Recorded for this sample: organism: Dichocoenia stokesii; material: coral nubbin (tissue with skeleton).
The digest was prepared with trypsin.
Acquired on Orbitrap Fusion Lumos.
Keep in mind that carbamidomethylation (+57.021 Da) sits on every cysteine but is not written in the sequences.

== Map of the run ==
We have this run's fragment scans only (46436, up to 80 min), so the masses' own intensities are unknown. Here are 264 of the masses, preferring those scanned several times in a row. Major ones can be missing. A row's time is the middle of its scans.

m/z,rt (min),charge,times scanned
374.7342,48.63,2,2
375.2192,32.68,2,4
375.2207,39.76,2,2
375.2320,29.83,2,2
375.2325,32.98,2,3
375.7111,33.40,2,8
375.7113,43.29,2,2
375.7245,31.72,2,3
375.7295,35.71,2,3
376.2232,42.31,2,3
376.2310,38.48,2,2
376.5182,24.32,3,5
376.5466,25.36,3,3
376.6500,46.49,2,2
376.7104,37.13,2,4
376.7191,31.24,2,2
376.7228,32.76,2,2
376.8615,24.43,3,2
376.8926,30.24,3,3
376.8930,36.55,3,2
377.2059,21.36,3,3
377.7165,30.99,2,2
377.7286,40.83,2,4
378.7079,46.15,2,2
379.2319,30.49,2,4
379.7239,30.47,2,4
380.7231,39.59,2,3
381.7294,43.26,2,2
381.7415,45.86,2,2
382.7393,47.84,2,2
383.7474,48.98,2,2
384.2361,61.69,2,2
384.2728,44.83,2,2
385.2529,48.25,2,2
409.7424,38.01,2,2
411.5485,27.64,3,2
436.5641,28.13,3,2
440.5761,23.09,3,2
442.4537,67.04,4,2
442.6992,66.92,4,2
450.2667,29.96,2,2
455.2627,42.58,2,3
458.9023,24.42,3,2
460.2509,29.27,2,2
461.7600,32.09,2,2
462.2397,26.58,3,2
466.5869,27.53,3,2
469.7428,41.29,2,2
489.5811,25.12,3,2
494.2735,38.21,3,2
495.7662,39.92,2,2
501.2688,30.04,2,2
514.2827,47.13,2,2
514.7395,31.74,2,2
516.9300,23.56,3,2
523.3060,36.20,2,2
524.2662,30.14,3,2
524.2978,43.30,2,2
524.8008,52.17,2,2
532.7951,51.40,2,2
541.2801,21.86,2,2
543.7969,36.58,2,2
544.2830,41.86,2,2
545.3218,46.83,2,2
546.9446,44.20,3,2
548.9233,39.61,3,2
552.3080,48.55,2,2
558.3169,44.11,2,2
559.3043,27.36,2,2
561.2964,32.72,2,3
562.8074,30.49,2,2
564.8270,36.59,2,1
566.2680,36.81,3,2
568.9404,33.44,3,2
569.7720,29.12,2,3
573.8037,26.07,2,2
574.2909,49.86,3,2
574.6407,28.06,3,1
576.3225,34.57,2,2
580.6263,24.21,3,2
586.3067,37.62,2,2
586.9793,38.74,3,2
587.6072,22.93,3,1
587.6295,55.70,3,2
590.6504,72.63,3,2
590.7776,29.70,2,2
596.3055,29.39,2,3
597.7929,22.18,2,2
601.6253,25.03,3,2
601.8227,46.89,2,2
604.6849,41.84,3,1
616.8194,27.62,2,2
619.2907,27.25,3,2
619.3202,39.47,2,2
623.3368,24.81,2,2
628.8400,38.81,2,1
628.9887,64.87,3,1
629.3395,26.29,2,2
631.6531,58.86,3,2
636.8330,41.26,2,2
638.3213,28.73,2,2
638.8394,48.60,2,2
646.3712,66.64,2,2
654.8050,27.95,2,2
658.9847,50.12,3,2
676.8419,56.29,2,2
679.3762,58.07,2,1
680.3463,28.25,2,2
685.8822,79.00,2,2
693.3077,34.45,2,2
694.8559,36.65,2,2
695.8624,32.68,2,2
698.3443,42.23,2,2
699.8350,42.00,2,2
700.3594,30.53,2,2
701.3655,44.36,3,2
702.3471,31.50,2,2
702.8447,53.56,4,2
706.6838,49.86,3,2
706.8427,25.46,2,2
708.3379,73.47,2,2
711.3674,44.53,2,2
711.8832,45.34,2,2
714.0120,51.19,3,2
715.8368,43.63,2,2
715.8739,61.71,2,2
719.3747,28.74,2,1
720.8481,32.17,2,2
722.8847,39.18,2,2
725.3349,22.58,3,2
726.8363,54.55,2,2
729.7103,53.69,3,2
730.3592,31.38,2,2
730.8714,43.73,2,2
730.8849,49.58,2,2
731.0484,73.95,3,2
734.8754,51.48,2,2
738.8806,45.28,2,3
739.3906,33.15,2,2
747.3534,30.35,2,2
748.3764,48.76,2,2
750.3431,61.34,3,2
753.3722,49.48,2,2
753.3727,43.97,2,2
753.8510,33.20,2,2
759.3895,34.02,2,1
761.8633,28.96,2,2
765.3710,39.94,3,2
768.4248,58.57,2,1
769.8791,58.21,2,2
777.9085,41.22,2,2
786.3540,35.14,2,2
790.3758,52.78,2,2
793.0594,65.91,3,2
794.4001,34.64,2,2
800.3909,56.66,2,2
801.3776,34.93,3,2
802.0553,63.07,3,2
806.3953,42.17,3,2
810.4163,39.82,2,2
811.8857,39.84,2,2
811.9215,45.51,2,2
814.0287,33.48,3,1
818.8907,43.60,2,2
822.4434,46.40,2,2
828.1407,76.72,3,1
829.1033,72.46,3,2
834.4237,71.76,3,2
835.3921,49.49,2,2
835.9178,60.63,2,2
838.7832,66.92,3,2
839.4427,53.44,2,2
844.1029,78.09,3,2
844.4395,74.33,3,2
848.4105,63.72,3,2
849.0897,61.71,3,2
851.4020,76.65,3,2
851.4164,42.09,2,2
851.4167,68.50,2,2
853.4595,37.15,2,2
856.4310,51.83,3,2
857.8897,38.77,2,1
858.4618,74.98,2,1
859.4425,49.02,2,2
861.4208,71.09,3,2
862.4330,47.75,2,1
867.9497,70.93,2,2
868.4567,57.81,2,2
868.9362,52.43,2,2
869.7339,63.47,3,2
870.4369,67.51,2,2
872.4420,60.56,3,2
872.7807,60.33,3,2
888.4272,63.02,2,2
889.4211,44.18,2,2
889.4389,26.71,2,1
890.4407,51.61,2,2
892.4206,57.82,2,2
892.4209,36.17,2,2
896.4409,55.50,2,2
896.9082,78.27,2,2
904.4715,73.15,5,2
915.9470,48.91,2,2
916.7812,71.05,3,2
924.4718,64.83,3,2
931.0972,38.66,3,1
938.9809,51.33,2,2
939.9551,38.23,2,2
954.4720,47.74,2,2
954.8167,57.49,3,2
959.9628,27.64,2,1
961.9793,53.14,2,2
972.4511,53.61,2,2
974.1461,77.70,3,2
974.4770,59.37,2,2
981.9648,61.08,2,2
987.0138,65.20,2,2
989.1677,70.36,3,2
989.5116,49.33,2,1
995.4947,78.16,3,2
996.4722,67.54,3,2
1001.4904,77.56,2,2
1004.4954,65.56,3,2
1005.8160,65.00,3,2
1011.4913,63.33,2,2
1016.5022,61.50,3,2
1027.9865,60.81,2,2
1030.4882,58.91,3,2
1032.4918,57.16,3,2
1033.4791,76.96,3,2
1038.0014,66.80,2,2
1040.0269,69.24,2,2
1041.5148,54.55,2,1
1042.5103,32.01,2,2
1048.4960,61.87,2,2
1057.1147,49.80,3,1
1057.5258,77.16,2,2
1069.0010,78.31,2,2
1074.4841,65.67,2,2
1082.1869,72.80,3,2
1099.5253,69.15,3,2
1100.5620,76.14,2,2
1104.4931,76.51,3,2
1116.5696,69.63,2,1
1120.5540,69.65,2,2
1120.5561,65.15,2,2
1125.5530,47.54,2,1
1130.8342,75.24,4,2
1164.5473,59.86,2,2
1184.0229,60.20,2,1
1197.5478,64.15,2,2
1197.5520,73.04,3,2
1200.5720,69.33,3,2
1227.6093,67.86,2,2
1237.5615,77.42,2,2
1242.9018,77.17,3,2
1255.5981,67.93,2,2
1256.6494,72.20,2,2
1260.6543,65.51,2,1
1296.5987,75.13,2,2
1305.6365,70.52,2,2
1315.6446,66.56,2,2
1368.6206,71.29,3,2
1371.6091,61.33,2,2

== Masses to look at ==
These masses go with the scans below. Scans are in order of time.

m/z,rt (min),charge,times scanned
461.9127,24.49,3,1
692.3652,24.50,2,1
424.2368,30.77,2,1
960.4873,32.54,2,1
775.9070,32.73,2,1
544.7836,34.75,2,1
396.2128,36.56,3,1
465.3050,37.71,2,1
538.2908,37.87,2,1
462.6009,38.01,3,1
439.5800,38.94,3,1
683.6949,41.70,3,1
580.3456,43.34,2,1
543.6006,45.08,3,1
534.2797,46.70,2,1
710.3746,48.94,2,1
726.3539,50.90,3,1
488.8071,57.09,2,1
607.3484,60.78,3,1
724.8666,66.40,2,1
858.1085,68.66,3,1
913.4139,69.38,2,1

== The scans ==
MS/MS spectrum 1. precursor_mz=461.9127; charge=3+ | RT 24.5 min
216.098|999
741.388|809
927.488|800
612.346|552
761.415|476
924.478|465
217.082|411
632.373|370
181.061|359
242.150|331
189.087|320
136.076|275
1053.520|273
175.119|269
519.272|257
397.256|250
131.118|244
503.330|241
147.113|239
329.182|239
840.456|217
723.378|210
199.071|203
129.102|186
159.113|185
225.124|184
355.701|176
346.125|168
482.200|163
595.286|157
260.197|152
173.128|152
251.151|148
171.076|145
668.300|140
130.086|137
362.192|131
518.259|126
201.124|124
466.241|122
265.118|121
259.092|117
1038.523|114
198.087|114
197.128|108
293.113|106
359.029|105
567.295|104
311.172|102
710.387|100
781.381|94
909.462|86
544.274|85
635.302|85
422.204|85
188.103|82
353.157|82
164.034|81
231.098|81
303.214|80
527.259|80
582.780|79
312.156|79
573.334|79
Candidate peptides: {"SQLQSVESQHIK": 0.99}
Interpreted peaks: 147.113 -> y1, 260.197 -> y2, 397.256 -> y3, 612.346 -> y5, 741.388 -> y6, 840.456 -> y7, 927.488 -> y8, 216.098 -> b2, 329.182 -> b3, 544.274 -> b5, 129.102 -> y1-H2O, 130.086 -> y1-NH3, 723.378 -> y6-H2O, 362.192 -> y6-H2O^2+, 1038.523 -> y9-NH3, 519.272 -> y9-H2O^2+, 198.087 -> b2-H2O, 199.071 -> b2-NH3, 311.172 -> b3-H2O, 312.156 -> b3-NH3, 188.103 -> a2, 189.087 -> internal ES-CO, 217.082 -> internal ES, 242.150 -> internal QL, 251.151 -> internal HI, 353.157 -> internal SQH, 466.241 -> internal SQHI, 482.200 -> internal ESQH

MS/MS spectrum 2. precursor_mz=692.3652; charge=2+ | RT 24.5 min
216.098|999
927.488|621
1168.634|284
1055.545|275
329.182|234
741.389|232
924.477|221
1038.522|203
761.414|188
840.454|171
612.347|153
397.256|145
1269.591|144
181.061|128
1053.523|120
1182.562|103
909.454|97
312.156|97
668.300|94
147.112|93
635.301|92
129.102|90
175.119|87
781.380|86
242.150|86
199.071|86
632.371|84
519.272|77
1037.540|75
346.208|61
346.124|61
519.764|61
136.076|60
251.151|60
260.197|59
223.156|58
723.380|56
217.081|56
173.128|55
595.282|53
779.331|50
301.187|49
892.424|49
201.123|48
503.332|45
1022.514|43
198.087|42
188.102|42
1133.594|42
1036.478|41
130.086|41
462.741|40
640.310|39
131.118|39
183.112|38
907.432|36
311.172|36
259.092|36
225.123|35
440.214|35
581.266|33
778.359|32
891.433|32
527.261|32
The same neutral mass as scan 1, in a different charge state and at about the same time. Shared peaks include scan 1's b3, y1, y2, y3, y5, y6, y7 and y8.
Candidate peptides: {"SQLQSVESQHIK": 0.99}
Interpreted peaks: 147.112 -> y1, 260.197 -> y2, 397.256 -> y3, 612.347 -> y5, 741.389 -> y6, 840.454 -> y7, 927.488 -> y8, 1055.545 -> y9, 1168.634 -> y10, 216.098 -> b2, 329.182 -> b3, 129.102 -> y1-H2O, 130.086 -> y1-NH3, 723.380 -> y6-H2O, 1037.540 -> y9-H2O, 1038.522 -> y9-NH3, 519.272 -> y9-H2O^2+, 519.764 -> y9-NH3^2+, 198.087 -> b2-H2O, 199.071 -> b2-NH3, 311.172 -> b3-H2O, 312.156 -> b3-NH3, 440.214 -> b4-NH3, 188.102 -> a2, 301.187 -> a3, 217.081 -> internal ES, 223.156 -> internal HI-CO, 242.150 -> internal QL, 251.151 -> internal HI

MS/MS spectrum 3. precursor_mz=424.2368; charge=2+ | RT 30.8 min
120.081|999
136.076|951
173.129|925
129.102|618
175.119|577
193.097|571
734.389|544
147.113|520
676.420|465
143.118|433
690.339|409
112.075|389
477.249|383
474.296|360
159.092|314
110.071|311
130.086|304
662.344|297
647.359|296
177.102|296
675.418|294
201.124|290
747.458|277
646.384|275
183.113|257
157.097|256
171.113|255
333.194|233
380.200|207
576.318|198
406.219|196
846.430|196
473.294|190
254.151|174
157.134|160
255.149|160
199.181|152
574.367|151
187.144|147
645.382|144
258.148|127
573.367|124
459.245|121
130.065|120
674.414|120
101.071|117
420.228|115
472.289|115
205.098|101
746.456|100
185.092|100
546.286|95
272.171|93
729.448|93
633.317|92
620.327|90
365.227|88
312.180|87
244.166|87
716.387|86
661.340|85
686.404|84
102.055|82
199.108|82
Candidate peptides: no confident match

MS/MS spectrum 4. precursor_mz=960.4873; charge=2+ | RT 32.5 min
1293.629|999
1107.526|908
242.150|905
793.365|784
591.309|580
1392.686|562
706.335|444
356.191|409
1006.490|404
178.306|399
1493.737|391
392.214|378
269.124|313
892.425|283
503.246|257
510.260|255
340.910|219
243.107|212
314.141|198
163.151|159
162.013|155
Candidate peptides: {"IQNATVSVTNVSDAQGSTK": 0.99}
Interpreted peaks: 392.214 -> y4, 591.309 -> y6, 706.335 -> y7, 793.365 -> y8, 892.425 -> y9, 1006.490 -> y10, 1107.526 -> y11, 1293.629 -> y13, 1392.686 -> y14, 1493.737 -> y15, 242.150 -> b2, 356.191 -> b3, 503.246 -> y5-NH3, 510.260 -> b5-H2O, 243.107 -> internal QN

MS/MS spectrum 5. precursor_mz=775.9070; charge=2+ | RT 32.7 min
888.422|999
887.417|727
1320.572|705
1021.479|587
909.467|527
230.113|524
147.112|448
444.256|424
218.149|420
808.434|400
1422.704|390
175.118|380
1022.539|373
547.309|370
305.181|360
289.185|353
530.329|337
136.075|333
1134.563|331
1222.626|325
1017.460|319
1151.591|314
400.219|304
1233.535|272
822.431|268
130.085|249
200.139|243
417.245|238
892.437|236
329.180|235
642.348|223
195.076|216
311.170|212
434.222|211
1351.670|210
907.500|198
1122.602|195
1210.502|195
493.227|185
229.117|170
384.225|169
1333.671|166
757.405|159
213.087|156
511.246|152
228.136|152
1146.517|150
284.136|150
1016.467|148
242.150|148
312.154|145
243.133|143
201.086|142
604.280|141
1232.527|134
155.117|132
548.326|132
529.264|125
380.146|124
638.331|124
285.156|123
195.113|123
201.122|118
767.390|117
Candidate peptides: {"KAESELAYELQAAK": 0.99}
Interpreted peaks: 147.112 -> y1, 218.149 -> y2, 289.185 -> y3, 417.245 -> y4, 530.329 -> y5, 822.431 -> y7, 1222.626 -> y11, 1351.670 -> y12, 1422.704 -> y13, 200.139 -> b2, 329.180 -> b3, 892.437 -> b8, 1021.479 -> b9, 511.246 -> b9^2+, 1134.563 -> b10, 1333.671 -> b12, 130.085 -> y1-NH3, 201.122 -> y2-NH3, 400.219 -> y4-NH3, 642.348 -> y6-NH3, 311.170 -> b3-H2O, 312.154 -> b3-NH3, 767.390 -> precursor-NH3^2+, 384.225 -> internal LQAA, 136.075 -> Y immonium

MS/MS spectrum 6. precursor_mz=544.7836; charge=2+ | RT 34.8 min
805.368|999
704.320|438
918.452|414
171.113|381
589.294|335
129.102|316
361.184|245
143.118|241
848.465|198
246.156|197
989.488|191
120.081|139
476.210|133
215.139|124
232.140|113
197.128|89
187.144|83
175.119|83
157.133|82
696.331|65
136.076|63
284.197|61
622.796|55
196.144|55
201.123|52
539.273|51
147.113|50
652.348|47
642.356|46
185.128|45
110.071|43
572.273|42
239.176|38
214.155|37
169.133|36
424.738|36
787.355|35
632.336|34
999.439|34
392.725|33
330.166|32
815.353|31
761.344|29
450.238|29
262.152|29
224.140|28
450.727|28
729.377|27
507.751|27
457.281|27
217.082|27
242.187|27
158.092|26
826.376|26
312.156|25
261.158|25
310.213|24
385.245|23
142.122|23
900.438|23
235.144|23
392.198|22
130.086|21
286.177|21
Candidate peptides: {"VAITDIDEGR": 0.99}
Interpreted peaks: 175.119 -> y1, 232.140 -> y2, 361.184 -> y3, 476.210 -> y4, 589.294 -> y5, 704.320 -> y6, 805.368 -> y7, 918.452 -> y8, 989.488 -> y9, 171.113 -> b2, 284.197 -> b3, 385.245 -> b4, 158.092 -> y1-NH3, 572.273 -> y5-NH3, 787.355 -> y7-H2O, 900.438 -> y8-H2O, 450.727 -> y8-H2O^2+, 143.118 -> a2, 157.133 -> internal AI-CO, 185.128 -> internal AI, 187.144 -> internal IT-CO, 197.128 -> internal IT-H2O, 215.139 -> internal IT, 217.082 -> internal TD, 286.177 -> internal AIT, 312.156 -> internal ITD-H2O, 330.166 -> internal ITD

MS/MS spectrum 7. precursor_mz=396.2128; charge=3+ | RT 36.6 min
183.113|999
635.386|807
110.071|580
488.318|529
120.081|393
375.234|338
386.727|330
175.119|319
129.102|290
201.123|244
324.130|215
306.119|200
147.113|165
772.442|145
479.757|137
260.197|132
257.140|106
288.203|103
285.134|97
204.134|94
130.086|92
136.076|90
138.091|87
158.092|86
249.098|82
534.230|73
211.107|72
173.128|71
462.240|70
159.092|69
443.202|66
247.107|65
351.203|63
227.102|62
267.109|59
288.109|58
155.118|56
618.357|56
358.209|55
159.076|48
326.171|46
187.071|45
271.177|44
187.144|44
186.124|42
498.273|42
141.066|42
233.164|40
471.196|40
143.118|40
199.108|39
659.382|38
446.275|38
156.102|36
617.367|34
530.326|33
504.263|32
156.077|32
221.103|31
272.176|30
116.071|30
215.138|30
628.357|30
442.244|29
Candidate peptides: {"EVGEHFLSIR": 0.99}
Interpreted peaks: 175.119 -> y1, 288.203 -> y2, 375.234 -> y3, 488.318 -> y4, 635.386 -> y5, 772.442 -> y6, 386.727 -> y6^2+, 479.757 -> y8^2+, 158.092 -> y1-NH3, 271.177 -> y2-NH3, 358.209 -> y3-NH3, 618.357 -> y5-NH3, 442.244 -> y7-H2O^2+, 211.107 -> b2-H2O, 534.230 -> b5-H2O, 201.123 -> a2, 159.076 -> internal GE-CO, 187.071 -> internal GE, 249.098 -> internal EH-H2O, 257.140 -> internal HF-CO, 267.109 -> internal EH, 285.134 -> internal HF, 306.119 -> internal GEH-H2O, 324.130 -> internal GEH, 471.196 -> internal GEHF, 110.071 -> H immonium, 120.081 -> F immonium

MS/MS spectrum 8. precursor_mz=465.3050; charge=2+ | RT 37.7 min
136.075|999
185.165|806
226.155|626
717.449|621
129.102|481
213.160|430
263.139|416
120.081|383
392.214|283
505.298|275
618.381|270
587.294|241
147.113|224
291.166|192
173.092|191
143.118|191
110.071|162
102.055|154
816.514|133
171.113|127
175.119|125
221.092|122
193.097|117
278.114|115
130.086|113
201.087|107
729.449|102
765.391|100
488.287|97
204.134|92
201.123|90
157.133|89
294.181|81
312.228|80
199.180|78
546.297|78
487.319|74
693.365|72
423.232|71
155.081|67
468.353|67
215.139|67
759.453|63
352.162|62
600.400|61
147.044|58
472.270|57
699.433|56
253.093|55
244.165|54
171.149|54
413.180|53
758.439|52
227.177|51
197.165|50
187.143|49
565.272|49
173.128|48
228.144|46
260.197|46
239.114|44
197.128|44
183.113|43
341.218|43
Candidate peptides: {"IVVLLTSGK": 0.99}
Interpreted peaks: 147.113 -> y1, 204.134 -> y2, 291.166 -> y3, 392.214 -> y4, 505.298 -> y5, 618.381 -> y6, 717.449 -> y7, 816.514 -> y8, 213.160 -> b2, 312.228 -> b3, 129.102 -> y1-H2O, 130.086 -> y1-NH3, 699.433 -> y7-H2O, 185.165 -> a2

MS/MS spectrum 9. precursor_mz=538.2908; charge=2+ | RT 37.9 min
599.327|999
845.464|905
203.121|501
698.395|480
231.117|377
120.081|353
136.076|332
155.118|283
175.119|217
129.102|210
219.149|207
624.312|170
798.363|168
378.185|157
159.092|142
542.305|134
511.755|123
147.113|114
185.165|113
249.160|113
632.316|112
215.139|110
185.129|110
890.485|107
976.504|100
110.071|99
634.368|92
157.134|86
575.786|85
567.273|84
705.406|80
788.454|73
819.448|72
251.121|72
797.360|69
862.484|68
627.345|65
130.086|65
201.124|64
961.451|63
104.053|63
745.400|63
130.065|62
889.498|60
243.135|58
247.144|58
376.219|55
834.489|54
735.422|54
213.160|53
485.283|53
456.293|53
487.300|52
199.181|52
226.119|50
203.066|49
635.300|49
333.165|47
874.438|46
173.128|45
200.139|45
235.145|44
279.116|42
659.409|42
Candidate peptides: {"VMFVGGPNVR": 0.99}
Interpreted peaks: 175.119 -> y1, 485.283 -> y4, 542.305 -> y5, 599.327 -> y6, 698.395 -> y7, 845.464 -> y8, 976.504 -> y9, 231.117 -> b2, 378.185 -> b3, 203.121 -> a2, 219.149 -> internal FV-CO, 247.144 -> internal FV, 251.121 -> internal MF-CO, 279.116 -> internal MF, 104.053 -> M immonium, 120.081 -> F immonium

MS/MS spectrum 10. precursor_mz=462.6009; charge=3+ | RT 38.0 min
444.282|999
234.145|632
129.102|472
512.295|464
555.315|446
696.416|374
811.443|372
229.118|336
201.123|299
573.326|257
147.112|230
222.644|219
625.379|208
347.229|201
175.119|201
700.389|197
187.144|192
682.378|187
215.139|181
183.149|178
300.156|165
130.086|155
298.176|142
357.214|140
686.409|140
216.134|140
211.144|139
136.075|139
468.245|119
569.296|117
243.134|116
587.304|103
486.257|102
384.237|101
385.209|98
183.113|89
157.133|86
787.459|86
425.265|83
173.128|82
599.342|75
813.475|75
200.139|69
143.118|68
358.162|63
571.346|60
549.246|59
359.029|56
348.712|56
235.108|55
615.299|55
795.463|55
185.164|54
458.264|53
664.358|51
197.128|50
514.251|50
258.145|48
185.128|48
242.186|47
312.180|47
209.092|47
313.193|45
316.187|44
Candidate peptides: {"IKDLETLEPLSK": 0.98}
Interpreted peaks: 147.112 -> y1, 234.145 -> y2, 347.229 -> y3, 444.282 -> y4, 222.644 -> y4^2+, 573.326 -> y5, 686.409 -> y6, 787.459 -> y7, 242.186 -> b2, 357.214 -> b3, 599.342 -> b5, 700.389 -> b6, 813.475 -> b7, 129.102 -> y1-H2O, 130.086 -> y1-NH3, 216.134 -> y2-H2O, 555.315 -> y5-H2O, 682.378 -> b6-H2O, 795.463 -> b7-H2O, 571.346 -> a5, 173.128 -> internal LS-CO, 183.113 -> internal LS-H2O, 183.149 -> internal PL-CO, 187.144 -> internal TL-CO, 197.128 -> internal TL-H2O, 201.123 -> internal LS, 211.144 -> internal PL, 215.139 -> internal TL, 229.118 -> internal DL, 243.134 -> internal LE, 298.176 -> internal PLS, 358.162 -> internal DLE, 486.257 -> internal KDLE

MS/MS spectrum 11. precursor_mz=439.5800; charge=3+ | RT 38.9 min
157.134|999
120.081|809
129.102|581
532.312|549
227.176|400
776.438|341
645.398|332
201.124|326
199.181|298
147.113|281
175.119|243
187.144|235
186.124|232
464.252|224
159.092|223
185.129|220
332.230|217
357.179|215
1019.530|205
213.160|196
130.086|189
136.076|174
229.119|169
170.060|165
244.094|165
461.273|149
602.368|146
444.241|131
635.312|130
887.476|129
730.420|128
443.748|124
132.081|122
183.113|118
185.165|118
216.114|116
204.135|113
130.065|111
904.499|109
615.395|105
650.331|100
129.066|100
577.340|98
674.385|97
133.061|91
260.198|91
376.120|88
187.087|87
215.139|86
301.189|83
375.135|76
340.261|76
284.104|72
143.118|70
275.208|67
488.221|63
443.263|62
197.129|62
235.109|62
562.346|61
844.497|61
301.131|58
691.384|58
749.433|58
Candidate peptides: {"AILDQMIAEGKK": 0.99}
Interpreted peaks: 147.113 -> y1, 275.208 -> y2, 332.230 -> y3, 461.273 -> y4, 532.312 -> y5, 645.398 -> y6, 776.438 -> y7, 904.499 -> y8, 1019.530 -> y9, 185.129 -> b2, 129.102 -> y1-H2O, 130.086 -> y1-NH3, 443.263 -> y4-H2O, 444.241 -> y4-NH3, 887.476 -> y8-NH3, 443.748 -> y8-H2O^2+, 157.134 -> a2, 357.179 -> internal LDQ, 375.135 -> internal DQM, 488.221 -> internal LDQM

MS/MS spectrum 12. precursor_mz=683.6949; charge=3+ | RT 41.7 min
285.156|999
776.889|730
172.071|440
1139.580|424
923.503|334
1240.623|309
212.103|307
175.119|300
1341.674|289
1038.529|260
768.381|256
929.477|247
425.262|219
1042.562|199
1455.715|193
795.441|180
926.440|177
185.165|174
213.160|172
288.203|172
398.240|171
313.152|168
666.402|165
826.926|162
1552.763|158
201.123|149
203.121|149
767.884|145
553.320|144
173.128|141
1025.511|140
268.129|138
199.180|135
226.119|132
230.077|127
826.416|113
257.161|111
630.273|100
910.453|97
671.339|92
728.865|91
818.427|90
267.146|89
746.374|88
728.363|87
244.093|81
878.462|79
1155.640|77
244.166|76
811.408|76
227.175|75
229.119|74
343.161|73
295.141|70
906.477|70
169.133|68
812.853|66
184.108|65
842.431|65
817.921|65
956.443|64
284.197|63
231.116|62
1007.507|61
Candidate peptides: {"NGLLVPNTTTDQELQHIR": 0.99}
Interpreted peaks: 175.119 -> y1, 288.203 -> y2, 425.262 -> y3, 553.320 -> y4, 666.402 -> y5, 795.441 -> y6, 923.503 -> y7, 1038.529 -> y8, 1139.580 -> y9, 1240.623 -> y10, 1341.674 -> y11, 671.339 -> y11^2+, 1455.715 -> y12, 728.363 -> y12^2+, 1552.763 -> y13, 776.889 -> y13^2+, 826.416 -> y14^2+, 172.071 -> b2, 285.156 -> b3, 398.240 -> b4, 906.477 -> y7-NH3, 767.884 -> y13-H2O^2+, 768.381 -> y13-NH3^2+, 267.146 -> b3-H2O, 268.129 -> b3-NH3, 929.477 -> b17-NH3^2+, 257.161 -> a3, 184.108 -> internal PN-CO, 185.165 -> internal LV-CO, 199.180 -> internal LL-CO, 212.103 -> internal PN, 213.160 -> internal LV, 227.175 -> internal LL, 244.093 -> internal DQ, 284.197 -> internal GLL, 295.141 -> internal PNT-H2O, 313.152 -> internal PNT, 630.273 -> internal PNTTTD, 728.865 -> y12^2+ iso1

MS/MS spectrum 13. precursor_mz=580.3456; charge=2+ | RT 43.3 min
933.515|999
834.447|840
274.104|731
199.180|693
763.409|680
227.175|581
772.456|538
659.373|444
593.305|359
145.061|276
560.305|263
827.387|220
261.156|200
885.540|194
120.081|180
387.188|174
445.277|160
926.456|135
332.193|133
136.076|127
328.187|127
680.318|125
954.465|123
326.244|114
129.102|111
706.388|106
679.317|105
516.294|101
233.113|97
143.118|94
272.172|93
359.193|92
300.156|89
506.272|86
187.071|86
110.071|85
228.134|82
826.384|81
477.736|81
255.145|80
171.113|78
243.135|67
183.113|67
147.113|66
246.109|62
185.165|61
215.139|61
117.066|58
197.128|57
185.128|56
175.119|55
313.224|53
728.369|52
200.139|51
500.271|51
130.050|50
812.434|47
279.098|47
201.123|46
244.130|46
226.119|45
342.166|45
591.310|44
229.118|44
Candidate peptides: {"LIVAGISAYPR": 0.99}
Interpreted peaks: 175.119 -> y1, 272.172 -> y2, 506.272 -> y4, 593.305 -> y5, 706.388 -> y6, 763.409 -> y7, 834.447 -> y8, 933.515 -> y9, 227.175 -> b2, 326.244 -> b3, 255.145 -> y2-NH3, 199.180 -> a2, 143.118 -> internal VA-CO, 171.113 -> internal VA, 183.113 -> internal IS-H2O, 201.123 -> internal IS, 228.134 -> internal VAG, 136.076 -> Y immonium

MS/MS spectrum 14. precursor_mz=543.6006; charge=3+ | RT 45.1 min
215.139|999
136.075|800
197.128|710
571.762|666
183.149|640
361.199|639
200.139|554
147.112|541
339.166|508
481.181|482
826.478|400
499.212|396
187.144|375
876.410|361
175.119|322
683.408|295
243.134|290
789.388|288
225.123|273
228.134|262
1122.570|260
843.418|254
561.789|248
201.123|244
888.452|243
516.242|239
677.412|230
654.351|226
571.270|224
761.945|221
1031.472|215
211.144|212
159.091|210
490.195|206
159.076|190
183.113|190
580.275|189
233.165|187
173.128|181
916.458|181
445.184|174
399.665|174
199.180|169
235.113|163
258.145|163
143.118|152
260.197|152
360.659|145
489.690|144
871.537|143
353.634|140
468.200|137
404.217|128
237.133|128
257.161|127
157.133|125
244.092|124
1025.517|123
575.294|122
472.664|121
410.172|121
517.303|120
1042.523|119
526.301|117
Candidate peptides: {"ELNIQDFDHLEQK": 0.99}
Interpreted peaks: 147.112 -> y1, 404.217 -> y3, 517.303 -> y4, 654.351 -> y5, 916.458 -> y7, 1031.472 -> y8, 516.242 -> y8^2+, 580.275 -> y9^2+, 243.134 -> b2, 257.161 -> y2-H2O, 258.145 -> y2-NH3, 571.270 -> y9-H2O^2+, 571.762 -> y9-NH3^2+, 225.123 -> b2-H2O, 339.166 -> b3-H2O, 215.139 -> a2

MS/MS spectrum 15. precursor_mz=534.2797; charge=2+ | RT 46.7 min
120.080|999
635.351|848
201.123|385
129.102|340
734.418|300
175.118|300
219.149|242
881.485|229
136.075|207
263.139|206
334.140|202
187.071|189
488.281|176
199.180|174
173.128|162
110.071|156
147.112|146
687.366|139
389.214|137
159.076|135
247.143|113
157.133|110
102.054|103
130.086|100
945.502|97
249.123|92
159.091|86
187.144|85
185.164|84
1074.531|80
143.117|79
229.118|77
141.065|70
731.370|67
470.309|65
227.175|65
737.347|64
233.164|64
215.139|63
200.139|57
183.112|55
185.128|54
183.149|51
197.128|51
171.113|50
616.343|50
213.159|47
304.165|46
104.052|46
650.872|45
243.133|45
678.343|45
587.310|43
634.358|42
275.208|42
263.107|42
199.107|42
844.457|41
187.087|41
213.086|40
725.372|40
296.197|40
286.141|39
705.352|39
Candidate peptides: {"GEFVFVVDR": 0.99}
Interpreted peaks: 175.118 -> y1, 389.214 -> y3, 488.281 -> y4, 635.351 -> y5, 734.418 -> y6, 881.485 -> y7, 187.071 -> b2, 334.140 -> b3, 159.076 -> a2, 219.149 -> internal FV-CO, 247.143 -> internal FV, 102.054 -> E immonium, 120.080 -> F immonium

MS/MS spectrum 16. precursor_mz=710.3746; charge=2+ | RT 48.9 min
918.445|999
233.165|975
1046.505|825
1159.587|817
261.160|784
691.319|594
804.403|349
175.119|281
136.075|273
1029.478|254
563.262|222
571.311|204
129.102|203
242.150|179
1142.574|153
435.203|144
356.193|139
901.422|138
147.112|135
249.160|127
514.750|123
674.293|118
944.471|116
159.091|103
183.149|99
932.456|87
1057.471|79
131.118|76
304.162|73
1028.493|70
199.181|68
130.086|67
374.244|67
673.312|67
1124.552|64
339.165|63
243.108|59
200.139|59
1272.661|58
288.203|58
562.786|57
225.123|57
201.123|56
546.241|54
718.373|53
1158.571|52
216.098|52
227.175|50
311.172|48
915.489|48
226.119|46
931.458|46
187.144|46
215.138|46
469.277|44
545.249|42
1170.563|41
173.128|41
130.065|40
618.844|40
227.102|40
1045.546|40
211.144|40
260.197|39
Candidate peptides: {"FLLQNIQQMER": 0.99}
Interpreted peaks: 175.119 -> y1, 304.162 -> y2, 435.203 -> y3, 563.262 -> y4, 691.319 -> y5, 804.403 -> y6, 918.445 -> y7, 1046.505 -> y8, 1159.587 -> y9, 1272.661 -> y10, 261.160 -> b2, 374.244 -> b3, 545.249 -> y4-H2O, 673.312 -> y5-H2O, 674.293 -> y5-NH3, 901.422 -> y7-NH3, 1028.493 -> y8-H2O, 1029.478 -> y8-NH3, 514.750 -> y8-H2O^2+, 233.165 -> a2, 199.181 -> internal LL-CO, 227.175 -> internal LL, 242.150 -> internal LQ, 243.108 -> internal QN, 356.193 -> internal LQN, 469.277 -> internal LLQN

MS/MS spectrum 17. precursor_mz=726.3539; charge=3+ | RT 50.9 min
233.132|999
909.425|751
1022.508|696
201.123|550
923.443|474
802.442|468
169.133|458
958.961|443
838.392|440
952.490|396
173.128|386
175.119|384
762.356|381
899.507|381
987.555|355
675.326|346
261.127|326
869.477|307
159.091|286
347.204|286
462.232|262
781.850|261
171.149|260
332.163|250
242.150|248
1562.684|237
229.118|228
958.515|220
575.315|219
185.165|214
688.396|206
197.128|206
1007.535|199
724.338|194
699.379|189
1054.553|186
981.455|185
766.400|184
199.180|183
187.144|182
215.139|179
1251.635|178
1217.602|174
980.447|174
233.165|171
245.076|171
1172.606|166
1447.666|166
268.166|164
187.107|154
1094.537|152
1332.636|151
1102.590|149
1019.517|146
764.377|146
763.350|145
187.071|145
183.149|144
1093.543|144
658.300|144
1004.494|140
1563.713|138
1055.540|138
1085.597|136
Candidate peptides: {"M(ox)IAGLLDDDDDGKNLLDATR": 0.99}
Interpreted peaks: 175.119 -> y1, 347.204 -> y3, 462.232 -> y4, 575.315 -> y5, 688.396 -> y6, 802.442 -> y7, 987.555 -> y9, 1102.590 -> y10, 1217.602 -> y11, 1332.636 -> y12, 1447.666 -> y13, 724.338 -> y13^2+, 1562.684 -> y14, 781.850 -> y14^2+, 838.392 -> y15^2+, 923.443 -> y17^2+, 958.961 -> y18^2+, 261.127 -> b2, 332.163 -> b3, 197.128 -> b2-CH4SO, 268.166 -> b3-CH4SO, 233.132 -> a2, 242.150 -> internal IAG

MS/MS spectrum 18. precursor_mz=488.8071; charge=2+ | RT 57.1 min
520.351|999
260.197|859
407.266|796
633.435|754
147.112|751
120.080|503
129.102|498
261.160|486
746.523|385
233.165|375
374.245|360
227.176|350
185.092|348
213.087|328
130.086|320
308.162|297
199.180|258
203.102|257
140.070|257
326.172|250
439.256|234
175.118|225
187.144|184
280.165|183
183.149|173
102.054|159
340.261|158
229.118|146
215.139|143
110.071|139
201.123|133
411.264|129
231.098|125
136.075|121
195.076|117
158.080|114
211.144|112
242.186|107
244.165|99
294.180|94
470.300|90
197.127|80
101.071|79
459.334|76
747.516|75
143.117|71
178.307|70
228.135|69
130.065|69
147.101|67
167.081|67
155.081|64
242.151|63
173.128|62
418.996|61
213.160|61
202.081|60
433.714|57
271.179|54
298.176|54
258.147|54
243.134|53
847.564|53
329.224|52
Candidate peptides: {"ETLLLFLK": 0.98}
Interpreted peaks: 147.112 -> y1, 260.197 -> y2, 407.266 -> y3, 520.351 -> y4, 633.435 -> y5, 746.523 -> y6, 847.564 -> y7, 231.098 -> b2, 129.102 -> y1-H2O, 130.086 -> y1-NH3, 242.186 -> y2-H2O, 213.087 -> b2-H2O, 326.172 -> b3-H2O, 439.256 -> b4-H2O, 102.054 -> a1, 203.102 -> a2, 187.144 -> internal TL-CO, 197.127 -> internal TL-H2O, 199.180 -> internal LL-CO, 215.139 -> internal TL, 227.176 -> internal LL, 233.165 -> internal LF-CO, 261.160 -> internal LF, 340.261 -> internal LLL, 374.245 -> internal LLF, 120.080 -> F immonium

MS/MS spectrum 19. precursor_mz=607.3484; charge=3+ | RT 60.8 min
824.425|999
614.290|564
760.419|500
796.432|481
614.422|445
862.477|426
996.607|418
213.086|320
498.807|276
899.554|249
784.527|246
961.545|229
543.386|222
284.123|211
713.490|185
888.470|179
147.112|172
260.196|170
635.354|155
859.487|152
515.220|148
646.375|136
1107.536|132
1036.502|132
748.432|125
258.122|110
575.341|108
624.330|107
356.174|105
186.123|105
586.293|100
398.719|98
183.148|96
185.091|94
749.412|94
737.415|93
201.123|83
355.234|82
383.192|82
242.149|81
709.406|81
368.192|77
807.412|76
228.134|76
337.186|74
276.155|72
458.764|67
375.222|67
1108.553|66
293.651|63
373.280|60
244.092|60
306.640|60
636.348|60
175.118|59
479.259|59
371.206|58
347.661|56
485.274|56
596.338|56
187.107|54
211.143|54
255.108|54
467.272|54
Candidate peptides: {"LDIHGVLNVVNASLVEK": 0.99}
Interpreted peaks: 147.112 -> y1, 276.155 -> y2, 375.222 -> y3, 575.341 -> y5, 646.375 -> y6, 760.419 -> y7, 859.487 -> y8, 479.259 -> b4, 635.354 -> b6, 748.432 -> b7, 862.477 -> b8, 961.545 -> b9, 201.123 -> a2

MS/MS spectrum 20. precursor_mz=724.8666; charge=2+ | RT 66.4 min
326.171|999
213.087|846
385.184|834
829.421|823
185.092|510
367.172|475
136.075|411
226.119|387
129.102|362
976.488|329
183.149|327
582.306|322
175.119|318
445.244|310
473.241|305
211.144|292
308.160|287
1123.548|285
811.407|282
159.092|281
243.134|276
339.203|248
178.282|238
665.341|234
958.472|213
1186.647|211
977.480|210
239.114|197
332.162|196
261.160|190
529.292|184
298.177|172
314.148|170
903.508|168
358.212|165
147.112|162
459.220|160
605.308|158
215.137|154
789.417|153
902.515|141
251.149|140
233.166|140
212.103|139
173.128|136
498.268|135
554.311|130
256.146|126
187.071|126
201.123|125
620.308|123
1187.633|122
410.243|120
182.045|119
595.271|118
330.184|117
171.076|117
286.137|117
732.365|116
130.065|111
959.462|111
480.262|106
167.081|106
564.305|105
Candidate peptides: {"DPIFFPSFIHTQ": 0.99}
Interpreted peaks: 385.184 -> y3, 498.268 -> y4, 732.365 -> y6, 829.421 -> y7, 976.488 -> y8, 1123.548 -> y9, 213.087 -> b2, 326.171 -> b3, 473.241 -> b4, 620.308 -> b5, 367.172 -> y3-H2O, 811.407 -> y7-H2O, 958.472 -> y8-H2O, 959.462 -> y8-NH3, 308.160 -> b3-H2O, 185.092 -> a2, 298.177 -> a3, 445.244 -> a4, 183.149 -> internal PI-CO, 211.144 -> internal PI, 233.166 -> internal IF-CO, 239.114 -> internal HT, 251.149 -> internal IH, 261.160 -> internal IF, 314.148 -> internal FPS-H2O, 332.162 -> internal FPS, 358.212 -> internal PIF, 582.306 -> internal PSFIH

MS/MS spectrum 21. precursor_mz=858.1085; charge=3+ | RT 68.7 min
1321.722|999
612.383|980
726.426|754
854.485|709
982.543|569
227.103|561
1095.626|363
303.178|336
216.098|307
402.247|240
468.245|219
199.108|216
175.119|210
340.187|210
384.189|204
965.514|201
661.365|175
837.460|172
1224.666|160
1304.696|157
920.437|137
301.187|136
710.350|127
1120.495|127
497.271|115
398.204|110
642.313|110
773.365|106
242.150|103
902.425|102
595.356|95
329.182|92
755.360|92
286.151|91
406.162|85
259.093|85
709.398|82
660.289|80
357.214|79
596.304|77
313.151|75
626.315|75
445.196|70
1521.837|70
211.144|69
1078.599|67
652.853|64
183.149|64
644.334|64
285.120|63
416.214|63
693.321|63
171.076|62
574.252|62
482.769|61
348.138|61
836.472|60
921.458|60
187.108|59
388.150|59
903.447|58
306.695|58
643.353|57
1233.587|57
Candidate peptides: {"SGALSVEEFMSLPELQQNPLVQR": 0.99}
Interpreted peaks: 175.119 -> y1, 303.178 -> y2, 402.247 -> y3, 612.383 -> y5, 306.695 -> y5^2+, 726.426 -> y6, 854.485 -> y7, 982.543 -> y8, 1095.626 -> y9, 1224.666 -> y10, 1321.722 -> y11, 661.365 -> y11^2+, 1521.837 -> y13, 216.098 -> b3, 329.182 -> b4, 416.214 -> b5, 773.365 -> b8, 920.437 -> b9, 286.151 -> y2-NH3, 595.356 -> y5-NH3, 709.398 -> y6-NH3, 837.460 -> y7-NH3, 965.514 -> y8-NH3, 1078.599 -> y9-NH3, 1304.696 -> y11-NH3, 652.853 -> y11-NH3^2+, 398.204 -> b5-H2O, 497.271 -> b6-H2O, 626.315 -> b7-H2O, 755.360 -> b8-H2O, 902.425 -> b9-H2O, 1120.495 -> b11-H2O, 1233.587 -> b12-H2O, 301.187 -> a4, 183.149 -> internal LP-CO, 187.108 -> internal SV, 199.108 -> internal PE-CO, 211.144 -> internal LP, 227.103 -> internal PE, 242.150 -> internal LQ, 259.093 -> internal EE, 340.187 -> internal LPE, 388.150 -> internal EEF-H2O, 406.162 -> internal EEF, 445.196 -> internal SVEE, 468.245 -> internal PELQ, 596.304 -> internal PELQQ, 710.350 -> internal PELQQN

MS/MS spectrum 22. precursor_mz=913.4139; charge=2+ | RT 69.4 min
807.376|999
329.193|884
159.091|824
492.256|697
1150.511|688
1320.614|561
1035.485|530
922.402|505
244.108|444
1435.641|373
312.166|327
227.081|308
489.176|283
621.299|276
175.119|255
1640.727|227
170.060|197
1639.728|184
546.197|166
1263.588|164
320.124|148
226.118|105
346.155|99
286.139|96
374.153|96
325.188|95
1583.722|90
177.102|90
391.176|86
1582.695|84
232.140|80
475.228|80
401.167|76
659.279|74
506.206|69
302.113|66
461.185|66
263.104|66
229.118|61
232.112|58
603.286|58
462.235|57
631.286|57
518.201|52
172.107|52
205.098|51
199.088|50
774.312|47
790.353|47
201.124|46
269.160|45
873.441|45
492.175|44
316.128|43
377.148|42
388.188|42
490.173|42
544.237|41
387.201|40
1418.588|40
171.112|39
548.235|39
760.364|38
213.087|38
Candidate peptides: {"WGFDGLDLDWEYPGR": 0.99}
Interpreted peaks: 175.119 -> y1, 232.140 -> y2, 329.193 -> y3, 492.256 -> y4, 621.299 -> y5, 807.376 -> y6, 922.402 -> y7, 1035.485 -> y8, 1150.511 -> y9, 1263.588 -> y10, 1320.614 -> y11, 1435.641 -> y12, 1582.695 -> y13, 1639.728 -> y14, 244.108 -> b2, 391.176 -> b3, 506.206 -> b4, 312.166 -> y3-NH3, 475.228 -> y4-NH3, 603.286 -> y5-H2O, 790.353 -> y6-NH3, 171.112 -> internal GL, 177.102 -> internal GF-CO, 201.124 -> internal LD-CO, 205.098 -> internal GF, 229.118 -> internal LD, 263.104 -> internal FD, 286.139 -> internal DGL, 302.113 -> internal DW, 316.128 -> internal WE, 320.124 -> internal GFD, 377.148 -> internal GFDG, 401.167 -> internal DGLD, 544.237 -> internal LDWE, 159.091 -> W immonium, 1640.727 -> y14 iso1

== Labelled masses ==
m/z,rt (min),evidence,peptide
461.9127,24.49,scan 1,SQLQSVESQHIK
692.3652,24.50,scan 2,SQLQSVESQHIK
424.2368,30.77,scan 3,unknown
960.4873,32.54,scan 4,IQNATVSVTNVSDAQGSTK
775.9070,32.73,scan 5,KAESELAYELQAAK
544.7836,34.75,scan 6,VAITDIDEGR
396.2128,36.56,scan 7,EVGEHFLSIR
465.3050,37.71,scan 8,IVVLLTSGK
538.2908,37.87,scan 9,VMFVGGPNVR
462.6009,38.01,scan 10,IKDLETLEPLSK
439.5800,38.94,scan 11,AILDQMIAEGKK
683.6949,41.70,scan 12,NGLLVPNTTTDQELQHIR
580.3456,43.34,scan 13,LIVAGISAYPR
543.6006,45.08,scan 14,ELNIQDFDHLEQK
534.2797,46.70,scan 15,GEFVFVVDR
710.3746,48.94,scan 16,FLLQNIQQMER
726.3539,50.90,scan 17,M(ox)IAGLLDDDDDGKNLLDATR
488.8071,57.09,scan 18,ETLLLFLK
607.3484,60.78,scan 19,LDIHGVLNVVNASLVEK
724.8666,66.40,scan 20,DPIFFPSFIHTQ
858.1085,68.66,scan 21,SGALSVEEFMSLPELQQNPLVQR
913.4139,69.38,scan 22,WGFDGLDLDWEYPGR